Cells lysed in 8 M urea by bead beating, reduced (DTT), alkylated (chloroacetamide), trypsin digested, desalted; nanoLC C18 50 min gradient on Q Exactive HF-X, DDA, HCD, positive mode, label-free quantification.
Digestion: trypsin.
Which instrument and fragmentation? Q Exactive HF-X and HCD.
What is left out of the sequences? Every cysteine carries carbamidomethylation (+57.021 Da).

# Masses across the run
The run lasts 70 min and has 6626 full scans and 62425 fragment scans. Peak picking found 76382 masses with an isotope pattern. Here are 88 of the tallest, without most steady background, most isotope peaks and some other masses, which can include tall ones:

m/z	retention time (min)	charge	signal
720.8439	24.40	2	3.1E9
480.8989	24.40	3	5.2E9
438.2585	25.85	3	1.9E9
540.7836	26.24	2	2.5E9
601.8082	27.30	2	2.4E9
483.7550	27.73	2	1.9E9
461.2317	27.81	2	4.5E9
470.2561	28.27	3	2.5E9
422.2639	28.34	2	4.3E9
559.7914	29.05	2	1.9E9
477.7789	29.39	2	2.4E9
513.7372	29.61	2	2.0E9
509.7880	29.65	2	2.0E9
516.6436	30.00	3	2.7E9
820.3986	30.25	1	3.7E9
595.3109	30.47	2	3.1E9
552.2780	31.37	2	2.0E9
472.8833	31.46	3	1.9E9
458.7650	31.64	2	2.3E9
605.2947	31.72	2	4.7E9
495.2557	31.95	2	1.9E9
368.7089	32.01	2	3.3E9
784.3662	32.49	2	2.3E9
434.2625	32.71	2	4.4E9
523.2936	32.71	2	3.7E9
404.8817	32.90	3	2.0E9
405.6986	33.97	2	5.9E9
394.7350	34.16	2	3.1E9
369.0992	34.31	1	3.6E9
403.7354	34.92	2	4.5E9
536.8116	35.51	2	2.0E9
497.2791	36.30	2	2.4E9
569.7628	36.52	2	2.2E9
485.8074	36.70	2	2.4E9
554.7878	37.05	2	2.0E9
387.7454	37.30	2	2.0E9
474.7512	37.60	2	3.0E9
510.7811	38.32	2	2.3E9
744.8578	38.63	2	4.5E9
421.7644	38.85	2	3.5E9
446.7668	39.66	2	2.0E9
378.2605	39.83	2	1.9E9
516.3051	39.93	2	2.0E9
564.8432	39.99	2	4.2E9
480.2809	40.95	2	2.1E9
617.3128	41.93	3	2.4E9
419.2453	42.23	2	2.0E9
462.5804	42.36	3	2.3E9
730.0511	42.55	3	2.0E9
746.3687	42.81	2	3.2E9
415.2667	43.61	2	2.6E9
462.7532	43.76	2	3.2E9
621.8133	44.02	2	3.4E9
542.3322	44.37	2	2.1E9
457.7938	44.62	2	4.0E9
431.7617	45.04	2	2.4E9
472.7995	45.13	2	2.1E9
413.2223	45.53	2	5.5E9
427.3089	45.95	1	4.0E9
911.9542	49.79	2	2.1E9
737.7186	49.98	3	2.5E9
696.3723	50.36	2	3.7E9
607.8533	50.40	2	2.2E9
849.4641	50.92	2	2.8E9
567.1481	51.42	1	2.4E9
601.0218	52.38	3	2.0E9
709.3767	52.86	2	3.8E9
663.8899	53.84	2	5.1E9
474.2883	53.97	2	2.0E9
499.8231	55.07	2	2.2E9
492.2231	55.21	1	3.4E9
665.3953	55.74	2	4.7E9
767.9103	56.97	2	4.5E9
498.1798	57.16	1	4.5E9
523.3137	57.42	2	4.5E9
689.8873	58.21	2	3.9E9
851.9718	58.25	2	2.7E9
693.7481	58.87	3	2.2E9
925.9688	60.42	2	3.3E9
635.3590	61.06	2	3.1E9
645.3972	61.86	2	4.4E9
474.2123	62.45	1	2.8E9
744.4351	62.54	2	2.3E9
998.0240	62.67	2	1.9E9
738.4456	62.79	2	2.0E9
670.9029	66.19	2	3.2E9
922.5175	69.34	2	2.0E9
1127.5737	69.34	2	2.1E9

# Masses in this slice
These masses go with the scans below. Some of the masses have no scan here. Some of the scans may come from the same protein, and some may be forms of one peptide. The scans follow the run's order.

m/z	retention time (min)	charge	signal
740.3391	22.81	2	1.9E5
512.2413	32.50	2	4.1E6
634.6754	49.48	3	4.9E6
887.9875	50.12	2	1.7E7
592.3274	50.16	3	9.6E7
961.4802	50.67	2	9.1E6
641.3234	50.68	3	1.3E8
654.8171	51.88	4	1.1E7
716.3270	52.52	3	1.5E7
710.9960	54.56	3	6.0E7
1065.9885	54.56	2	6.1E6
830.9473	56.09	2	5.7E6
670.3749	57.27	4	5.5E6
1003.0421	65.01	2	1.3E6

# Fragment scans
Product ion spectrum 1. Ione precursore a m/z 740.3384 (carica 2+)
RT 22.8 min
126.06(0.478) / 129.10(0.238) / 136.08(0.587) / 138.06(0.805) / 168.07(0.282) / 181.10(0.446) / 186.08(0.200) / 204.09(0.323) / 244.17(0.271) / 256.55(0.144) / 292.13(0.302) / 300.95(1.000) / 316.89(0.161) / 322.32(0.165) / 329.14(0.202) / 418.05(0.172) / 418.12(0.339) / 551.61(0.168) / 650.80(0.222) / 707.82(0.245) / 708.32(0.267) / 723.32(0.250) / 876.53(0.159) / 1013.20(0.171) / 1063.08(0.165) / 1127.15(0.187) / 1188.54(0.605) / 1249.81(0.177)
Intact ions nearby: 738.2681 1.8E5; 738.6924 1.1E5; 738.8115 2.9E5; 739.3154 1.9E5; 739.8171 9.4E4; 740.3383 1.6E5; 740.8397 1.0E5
Peaks accounted for:
244.17	y2 +PK
1188.54	y10
292.13	b2 +YQ
136.08	imm(Y)
Call: YQGSENYHEQPK
Est. probability: 35%
Source protein: Peptide ABC transporter substrate-binding protein (RAK27_16195, A0AAW9JY06), if the peptide is right

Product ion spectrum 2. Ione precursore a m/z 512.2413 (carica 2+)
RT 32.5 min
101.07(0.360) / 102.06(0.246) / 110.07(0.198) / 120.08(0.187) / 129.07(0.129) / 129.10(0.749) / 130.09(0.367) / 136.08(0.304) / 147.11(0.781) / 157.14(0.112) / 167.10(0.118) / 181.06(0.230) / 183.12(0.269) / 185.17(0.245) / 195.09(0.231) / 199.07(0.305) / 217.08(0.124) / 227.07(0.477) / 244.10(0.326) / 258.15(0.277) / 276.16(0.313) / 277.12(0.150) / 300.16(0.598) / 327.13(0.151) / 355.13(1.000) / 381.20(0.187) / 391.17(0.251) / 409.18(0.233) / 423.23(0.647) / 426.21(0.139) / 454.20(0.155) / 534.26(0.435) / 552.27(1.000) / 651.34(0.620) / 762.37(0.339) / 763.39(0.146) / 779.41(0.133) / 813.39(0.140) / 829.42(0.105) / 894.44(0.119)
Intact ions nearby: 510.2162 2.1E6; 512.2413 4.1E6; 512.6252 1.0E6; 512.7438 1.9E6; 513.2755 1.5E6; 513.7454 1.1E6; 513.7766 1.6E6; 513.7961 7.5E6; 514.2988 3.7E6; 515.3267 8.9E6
Peaks accounted for:
147.11	y1 +K
276.16	y2 +E
423.23	y3 +F
552.27	y4 +E
651.34	y5 +V
779.41	y6 +Q
894.44	y7 +D
129.10	y1-H2O
130.09	y1-NH3
258.15	y2-H2O
534.26	y4-H2O
381.20	y6-H2O(2+)
227.07	b2-H2O
355.13	b3-H2O
454.20	b4-H2O
102.06	a1
217.08	a2
244.10	int DQ
277.12	int EF
101.07	imm(Q)
120.08	imm(F)
Call: EDQVEFEK
Est. probability: 99%
Source protein: Pseudouridine synthase (RAK27_15470, A0AAW9K751)

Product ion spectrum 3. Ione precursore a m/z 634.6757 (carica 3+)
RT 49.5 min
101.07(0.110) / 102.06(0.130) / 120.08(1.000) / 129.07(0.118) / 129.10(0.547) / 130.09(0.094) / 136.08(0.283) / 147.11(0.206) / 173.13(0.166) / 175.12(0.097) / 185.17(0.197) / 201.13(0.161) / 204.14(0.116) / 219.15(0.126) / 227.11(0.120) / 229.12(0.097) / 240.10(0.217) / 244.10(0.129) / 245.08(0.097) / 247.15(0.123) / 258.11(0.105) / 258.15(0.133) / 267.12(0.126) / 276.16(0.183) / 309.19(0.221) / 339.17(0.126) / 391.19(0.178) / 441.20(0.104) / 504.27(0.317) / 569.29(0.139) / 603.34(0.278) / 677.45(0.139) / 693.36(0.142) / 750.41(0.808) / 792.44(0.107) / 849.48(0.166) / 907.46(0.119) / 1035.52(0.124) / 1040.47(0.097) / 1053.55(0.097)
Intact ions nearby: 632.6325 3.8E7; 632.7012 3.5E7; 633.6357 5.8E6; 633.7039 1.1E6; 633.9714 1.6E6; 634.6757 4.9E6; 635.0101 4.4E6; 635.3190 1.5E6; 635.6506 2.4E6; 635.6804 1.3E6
Peaks accounted for:
147.11	y1 +K
276.16	y2 +E
391.19	y3 +D
504.27	y4 +L
603.34	y5 +V
750.41	y6 +F
849.48	y7 +V
258.11	b2 +EQ
129.10	y1-H2O
130.09	y1-NH3
258.15	y2-H2O
240.10	b2-H2O
339.17	b3-H2O
693.36	b6-H2O
792.44	b7-H2O
907.46	b8-H2O
1035.52	b9-H2O
102.06	a1
201.13	int EV-CO
219.15	int VF-CO
227.11	int PE
229.12	int EV
244.10	int DQ
247.15	int VF
441.20	int PEVD
101.07	imm(Q)
120.08	imm(F)
Call: EQVKPEVDQVFVLDEK
Est. probability: 99%
Source protein: Pseudouridine synthase (RAK27_15470, A0AAW9K751)

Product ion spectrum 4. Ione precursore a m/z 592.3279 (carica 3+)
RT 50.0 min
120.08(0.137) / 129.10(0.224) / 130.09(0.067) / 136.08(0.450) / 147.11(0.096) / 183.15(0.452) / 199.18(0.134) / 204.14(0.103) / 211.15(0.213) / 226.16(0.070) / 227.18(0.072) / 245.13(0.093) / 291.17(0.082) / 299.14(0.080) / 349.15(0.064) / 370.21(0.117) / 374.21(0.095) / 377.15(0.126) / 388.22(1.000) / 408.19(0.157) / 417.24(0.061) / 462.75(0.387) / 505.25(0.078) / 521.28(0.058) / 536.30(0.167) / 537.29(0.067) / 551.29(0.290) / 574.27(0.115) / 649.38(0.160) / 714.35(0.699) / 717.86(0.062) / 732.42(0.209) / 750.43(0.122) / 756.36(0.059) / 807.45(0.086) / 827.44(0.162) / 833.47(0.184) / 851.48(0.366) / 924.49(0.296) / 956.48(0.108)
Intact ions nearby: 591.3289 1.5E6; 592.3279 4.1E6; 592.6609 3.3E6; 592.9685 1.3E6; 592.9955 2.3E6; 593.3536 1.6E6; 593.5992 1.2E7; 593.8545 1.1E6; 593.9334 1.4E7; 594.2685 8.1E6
Peaks accounted for:
147.11	y1 +K
204.14	y2 +G
291.17	y3 +S
388.22	y4 +P
551.29	y5 +Y
714.35	y6 +Y
827.44	y7 +I
924.49	y8 +P
462.75	y8(2+)
226.16	b2 +KP
536.30	b4 +FY
649.38	b5 +I
750.43	b6 +T
851.48	b7 +T
129.10	y1-H2O
130.09	y1-NH3
370.21	y4-H2O
732.42	b6-H2O
833.47	b7-H2O
417.24	b7-H2O(2+)
183.15	int PI-CO
211.15	int PI
245.13	int PF
374.21	int PIY
521.28	int PFYI
120.08	imm(F)
136.08	imm(Y)
Call: KPFYITTPIYYPSGK
Est. probability: 99%
Source protein: Methionine--tRNA ligase (metG, A0AAW9JS14)

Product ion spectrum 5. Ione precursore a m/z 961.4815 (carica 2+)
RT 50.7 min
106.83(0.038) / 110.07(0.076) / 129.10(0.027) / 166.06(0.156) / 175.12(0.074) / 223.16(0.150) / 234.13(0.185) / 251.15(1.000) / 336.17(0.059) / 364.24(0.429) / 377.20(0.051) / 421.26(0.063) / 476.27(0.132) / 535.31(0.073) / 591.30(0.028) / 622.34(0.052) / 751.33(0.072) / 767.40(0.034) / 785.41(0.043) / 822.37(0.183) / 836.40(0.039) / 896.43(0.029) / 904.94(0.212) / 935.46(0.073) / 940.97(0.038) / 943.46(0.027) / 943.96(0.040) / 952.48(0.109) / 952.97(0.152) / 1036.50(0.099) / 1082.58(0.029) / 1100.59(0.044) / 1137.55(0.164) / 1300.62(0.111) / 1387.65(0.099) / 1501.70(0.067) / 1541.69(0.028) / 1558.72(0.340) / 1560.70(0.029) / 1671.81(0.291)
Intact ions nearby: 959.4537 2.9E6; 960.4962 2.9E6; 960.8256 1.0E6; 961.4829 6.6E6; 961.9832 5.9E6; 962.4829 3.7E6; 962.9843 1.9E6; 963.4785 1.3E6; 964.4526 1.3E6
Peaks accounted for:
175.12	y1 +R
377.20	y3 +MA
476.27	y4 +V
591.30	y5 +D
751.33	y6 +C
822.37	y7 +A
935.46	y8 +I
1036.50	y9 +T
1137.55	y10 +T
1300.62	y11 +Y
1387.65	y12 +S
1501.70	y13 +N
1558.72	y14 +G
1671.81	y15 +I
836.40	y15(2+)
904.94	y16(2+) +H
251.15	b2 +LH
364.24	b3 +I
421.26	b4 +G
535.31	b5 +N
622.34	b6 +S
785.41	b7 +Y
1100.59	b10 +TTI
1541.69	y14-NH3
896.43	y16-NH3(2+)
767.40	b7-H2O
1082.58	b10-H2O
223.16	a2
952.48	p-H2O(2+)
952.97	p-NH3(2+)
110.07	imm(H)
Call: LHIGNSYTTIACDVMAR
Est. probability: 99%
Source protein: Methionine--tRNA ligase (metG, A0AAW9JS14)

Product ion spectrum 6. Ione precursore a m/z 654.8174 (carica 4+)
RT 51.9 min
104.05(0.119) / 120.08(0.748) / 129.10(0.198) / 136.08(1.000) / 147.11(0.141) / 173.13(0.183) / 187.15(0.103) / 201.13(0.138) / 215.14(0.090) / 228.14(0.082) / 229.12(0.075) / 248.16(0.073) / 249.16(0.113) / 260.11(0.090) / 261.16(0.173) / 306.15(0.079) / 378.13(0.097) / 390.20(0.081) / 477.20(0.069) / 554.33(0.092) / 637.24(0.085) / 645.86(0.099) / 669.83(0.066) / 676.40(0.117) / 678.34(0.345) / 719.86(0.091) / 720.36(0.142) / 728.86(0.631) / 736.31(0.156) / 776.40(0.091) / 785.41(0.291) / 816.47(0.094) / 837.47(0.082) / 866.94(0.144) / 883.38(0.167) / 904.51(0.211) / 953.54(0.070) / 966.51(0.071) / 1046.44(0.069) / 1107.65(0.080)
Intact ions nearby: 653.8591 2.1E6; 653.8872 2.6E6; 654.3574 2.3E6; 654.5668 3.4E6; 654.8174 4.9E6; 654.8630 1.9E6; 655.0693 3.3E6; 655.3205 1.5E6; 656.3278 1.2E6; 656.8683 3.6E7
Peaks accounted for:
147.11	y1 +K
261.16	y2 +N
390.20	y3 +E
816.47	y7
678.34	y12(2+)
728.86	y13(2+) +T
785.41	y14(2+) +L
866.94	y15(2+) +Y
260.11	b2 +MQ
637.24	b5 +DFD
736.31	b6 +V
883.38	b7 +F
1046.44	b8 +Y
129.10	y1-H2O
669.83	y12-NH3(2+)
719.86	y13-H2O(2+)
776.40	y14-H2O(2+)
187.15	int LT-CO
215.14	int LT
378.13	int DFD
104.05	imm(M)
120.08	imm(F)
136.08	imm(Y)
720.36	y13-H2O(2+) isotope
Call: MQDFDVFYLTGTDEHGQKIENK picked at isotope +1
Est. probability: 90%
Source protein: Methionine--tRNA ligase (metG, A0AAW9JS14)

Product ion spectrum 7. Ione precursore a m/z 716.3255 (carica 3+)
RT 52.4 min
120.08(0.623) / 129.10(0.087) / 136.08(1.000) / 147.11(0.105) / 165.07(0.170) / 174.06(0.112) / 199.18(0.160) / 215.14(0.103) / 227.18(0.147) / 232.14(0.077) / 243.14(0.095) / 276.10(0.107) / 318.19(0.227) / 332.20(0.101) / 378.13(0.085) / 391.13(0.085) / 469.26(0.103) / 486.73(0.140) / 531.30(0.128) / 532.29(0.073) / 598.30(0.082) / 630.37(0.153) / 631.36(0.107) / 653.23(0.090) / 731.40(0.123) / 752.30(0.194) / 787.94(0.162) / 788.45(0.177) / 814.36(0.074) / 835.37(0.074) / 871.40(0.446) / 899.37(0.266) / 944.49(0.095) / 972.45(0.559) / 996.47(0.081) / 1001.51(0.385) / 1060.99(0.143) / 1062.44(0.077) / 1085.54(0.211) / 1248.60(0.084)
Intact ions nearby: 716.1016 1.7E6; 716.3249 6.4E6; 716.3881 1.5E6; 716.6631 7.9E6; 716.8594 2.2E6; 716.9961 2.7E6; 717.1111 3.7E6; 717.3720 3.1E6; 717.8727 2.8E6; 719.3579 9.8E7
Peaks accounted for:
147.11	y1 +K
332.20	y3 +GQ
469.26	y4 +H
598.30	y5 +E
871.40	y8 +GTD
972.45	y9 +T
486.73	y9(2+)
1085.54	y10 +L
1248.60	y11 +Y
276.10	b2 +M(ox)Q
391.13	b3 +D
653.23	b5 +FD
752.30	b6 +V
899.37	b7 +F
1062.44	b8 +Y
129.10	y1-H2O
835.37	b7-CH4SO
215.14	int LT
378.13	int DFD
120.08	imm(F)
136.08	imm(Y)
Call: M(ox)QDFDVFYLTGTDEHGQK
Est. probability: 99%
Source protein: Methionine--tRNA ligase (metG, A0AAW9JS14)

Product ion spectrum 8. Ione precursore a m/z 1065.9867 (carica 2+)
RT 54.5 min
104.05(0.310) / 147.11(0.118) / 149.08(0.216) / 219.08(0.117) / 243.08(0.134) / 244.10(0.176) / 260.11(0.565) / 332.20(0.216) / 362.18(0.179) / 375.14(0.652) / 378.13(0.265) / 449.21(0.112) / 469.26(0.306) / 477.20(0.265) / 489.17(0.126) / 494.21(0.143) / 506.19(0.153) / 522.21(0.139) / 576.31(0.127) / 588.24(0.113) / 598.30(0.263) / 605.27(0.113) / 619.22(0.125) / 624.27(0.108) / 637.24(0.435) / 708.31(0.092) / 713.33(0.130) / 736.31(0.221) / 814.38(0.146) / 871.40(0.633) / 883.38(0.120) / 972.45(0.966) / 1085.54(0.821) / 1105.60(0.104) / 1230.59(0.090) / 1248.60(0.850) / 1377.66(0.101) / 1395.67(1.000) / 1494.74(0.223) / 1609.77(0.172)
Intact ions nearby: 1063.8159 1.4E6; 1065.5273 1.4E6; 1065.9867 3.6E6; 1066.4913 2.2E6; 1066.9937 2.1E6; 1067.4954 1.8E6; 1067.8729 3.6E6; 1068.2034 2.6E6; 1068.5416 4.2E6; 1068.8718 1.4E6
Relative to scan 7, the neutral mass is about 16.00 Da lighter. The peaks in common include scan 7's y1, y3, y4, y5, y8, y9, y10 and y11. Shifted by that mass: scan 7's b2 to 260.11, b3 to 375.14, b5 to 637.24, b6 to 736.31, b7 to 883.38.
Peaks accounted for:
147.11	y1 +K
332.20	y3 +GQ
469.26	y4 +H
598.30	y5 +E
713.33	y6 +D
814.38	y7 +T
871.40	y8 +G
972.45	y9 +T
1085.54	y10 +L
1248.60	y11 +Y
1395.67	y12 +F
1494.74	y13 +V
1609.77	y14 +D
260.11	b2 +MQ
375.14	b3 +D
522.21	b4 +F
637.24	b5 +D
736.31	b6 +V
883.38	b7 +F
1230.59	y11-H2O
1377.66	y12-H2O
243.08	b2-NH3
619.22	b5-H2O
494.21	a4
708.31	a6
244.10	int QD
362.18	int FDV
378.13	int DFD
477.20	int DFDV
104.05	imm(M)
Call: MQDFDVFYLTGTDEHGQK
Est. probability: 99%
Source protein: Methionine--tRNA ligase (metG, A0AAW9JS14)

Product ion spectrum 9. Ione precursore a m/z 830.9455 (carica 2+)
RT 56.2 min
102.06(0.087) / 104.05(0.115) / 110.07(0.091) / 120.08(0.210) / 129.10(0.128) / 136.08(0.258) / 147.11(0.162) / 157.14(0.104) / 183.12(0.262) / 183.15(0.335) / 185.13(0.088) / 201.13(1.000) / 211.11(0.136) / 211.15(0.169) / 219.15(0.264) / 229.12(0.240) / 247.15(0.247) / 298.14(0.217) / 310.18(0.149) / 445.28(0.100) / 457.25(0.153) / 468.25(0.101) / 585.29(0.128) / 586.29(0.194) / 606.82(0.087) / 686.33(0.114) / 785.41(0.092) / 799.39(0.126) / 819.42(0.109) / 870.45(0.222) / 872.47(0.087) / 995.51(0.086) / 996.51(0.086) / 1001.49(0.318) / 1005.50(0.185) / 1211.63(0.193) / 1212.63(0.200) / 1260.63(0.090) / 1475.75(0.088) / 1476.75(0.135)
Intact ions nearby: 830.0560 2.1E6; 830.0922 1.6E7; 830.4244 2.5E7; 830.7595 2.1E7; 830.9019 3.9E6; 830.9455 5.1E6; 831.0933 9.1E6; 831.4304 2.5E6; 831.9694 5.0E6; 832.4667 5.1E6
Peaks accounted for:
147.11	y1 +K
445.28	y4 +GIQ
1475.75	y13
185.13	b2 +AL
468.25	b5-H2O
157.14	a2
104.05	imm(M)
1476.75	y13 isotope
Call: ALTEAEMDLLQGIQK picked at isotope +1
Est. probability: 35%
Source protein: Pseudouridine synthase (RAK27_15470, A0AAW9K751), if the peptide is right

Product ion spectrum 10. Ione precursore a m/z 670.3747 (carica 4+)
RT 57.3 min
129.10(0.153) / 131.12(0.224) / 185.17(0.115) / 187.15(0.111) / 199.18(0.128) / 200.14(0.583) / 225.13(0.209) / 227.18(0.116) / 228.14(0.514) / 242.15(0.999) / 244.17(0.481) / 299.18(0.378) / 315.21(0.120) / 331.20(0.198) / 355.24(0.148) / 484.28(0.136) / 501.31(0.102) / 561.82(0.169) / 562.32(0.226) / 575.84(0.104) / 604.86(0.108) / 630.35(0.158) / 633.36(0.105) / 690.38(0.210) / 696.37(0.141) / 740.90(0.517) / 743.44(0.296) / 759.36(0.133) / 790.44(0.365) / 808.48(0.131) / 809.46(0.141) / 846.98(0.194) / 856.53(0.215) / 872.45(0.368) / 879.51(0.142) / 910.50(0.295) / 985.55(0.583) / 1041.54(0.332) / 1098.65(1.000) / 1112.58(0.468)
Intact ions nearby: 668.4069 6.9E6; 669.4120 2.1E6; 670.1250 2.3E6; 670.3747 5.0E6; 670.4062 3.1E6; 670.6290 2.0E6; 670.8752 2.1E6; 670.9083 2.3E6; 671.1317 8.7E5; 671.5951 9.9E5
Peaks accounted for:
244.17	y2 +PK
331.20	y3 +S
808.48	y7
879.51	y8 +A
575.84	y11(2+) +GTL
633.36	y12(2+) +D
690.38	y13(2+) +N
740.90	y14(2+) +T
790.44	y15(2+) +V
846.98	y16(2+) +L
759.36	b7
872.45	b8 +L
129.10	y1-H2O
Call: LDKDTEGLLLVTNDGTLAHNLLSPK picked at isotope +1
Est. probability: 99%
Source protein: Pseudouridine synthase (RAK27_15470, A0AAW9K751)

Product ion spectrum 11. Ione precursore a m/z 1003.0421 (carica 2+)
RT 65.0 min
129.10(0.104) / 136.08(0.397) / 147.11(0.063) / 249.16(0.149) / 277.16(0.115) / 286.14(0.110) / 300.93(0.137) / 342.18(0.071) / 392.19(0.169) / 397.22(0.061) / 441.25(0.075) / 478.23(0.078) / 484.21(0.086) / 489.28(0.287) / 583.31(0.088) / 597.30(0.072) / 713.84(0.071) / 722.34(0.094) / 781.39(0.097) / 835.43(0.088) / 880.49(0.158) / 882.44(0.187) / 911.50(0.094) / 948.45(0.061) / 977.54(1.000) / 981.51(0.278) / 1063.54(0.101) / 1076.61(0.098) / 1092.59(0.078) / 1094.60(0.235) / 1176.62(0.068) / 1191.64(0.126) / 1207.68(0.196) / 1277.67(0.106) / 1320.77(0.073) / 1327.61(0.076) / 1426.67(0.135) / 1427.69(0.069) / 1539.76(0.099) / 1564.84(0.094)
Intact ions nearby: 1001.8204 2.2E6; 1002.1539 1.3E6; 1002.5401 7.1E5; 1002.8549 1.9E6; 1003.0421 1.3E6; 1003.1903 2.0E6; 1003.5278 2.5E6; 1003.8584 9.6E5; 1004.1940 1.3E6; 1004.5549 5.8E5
Peaks accounted for:
147.11	y1 +K
722.34	y8
835.43	y9 +L
1063.54	y11 +EV
1176.62	y12 +L
1277.67	y13 +T
286.14	b3 +DLG
129.10	y1-H2O
597.30	b6-H2O
Call: DLGISELTLEVLSSDAGSAK
Est. probability: 90%
Source protein: Peptide ABC transporter substrate-binding protein (RAK27_16195, A0AAW9JY06)
Looks chimeric with: AGVNVDELLIVTYTEAAAR, charge 2, m/z 1003.05; its peaks: b4 342.18, b5 441.25, y7 781.39, y8 882.44, b9 911.50, y9 981.51, y10 1094.60, y11 1207.68, y12 1320.77, y14 1564.84

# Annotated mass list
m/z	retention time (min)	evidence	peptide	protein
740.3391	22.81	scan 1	YQGSENYHEQPK (only a guess)	Peptide ABC transporter substrate-binding protein (A0AAW9JY06), if the peptide is right
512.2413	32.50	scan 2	EDQVEFEK	Pseudouridine synthase (A0AAW9K751)
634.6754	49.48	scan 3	EQVKPEVDQVFVLDEK	Pseudouridine synthase (A0AAW9K751)
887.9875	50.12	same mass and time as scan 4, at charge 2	KPFYITTPIYYPSGK	metG
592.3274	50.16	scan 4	KPFYITTPIYYPSGK	metG
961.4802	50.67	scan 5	LHIGNSYTTIACDVMAR	metG
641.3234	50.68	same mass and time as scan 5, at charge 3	LHIGNSYTTIACDVMAR	metG
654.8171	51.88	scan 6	MQDFDVFYLTGTDEHGQKIENK picked at isotope +1	metG
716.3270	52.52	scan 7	M(ox)QDFDVFYLTGTDEHGQK	metG
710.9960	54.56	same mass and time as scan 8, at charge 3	MQDFDVFYLTGTDEHGQK	metG
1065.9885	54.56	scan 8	MQDFDVFYLTGTDEHGQK	metG
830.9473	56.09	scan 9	ALTEAEMDLLQGIQK picked at isotope +1 (only a guess)	Pseudouridine synthase (A0AAW9K751), if the peptide is right
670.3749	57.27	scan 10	LDKDTEGLLLVTNDGTLAHNLLSPK picked at isotope +1	Pseudouridine synthase (A0AAW9K751)
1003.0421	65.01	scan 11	DLGISELTLEVLSSDAGSAK	Peptide ABC transporter substrate-binding protein (A0AAW9JY06)

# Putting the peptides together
- Scans 2, 3 and 10: 3 peptides of Pseudouridine synthase (RAK27_15470, A0AAW9K751). These scans cover residues 39-54, 102-126 and 144-151 of its 243 residues. Scan 9 may belong here too.
- Scans 4, 5, 6, 7 and 8: 4 peptides of Methionine--tRNA ligase (metG, A0AAW9JS14). These scans cover residues 5-36 and 40-61 of its 671 residues.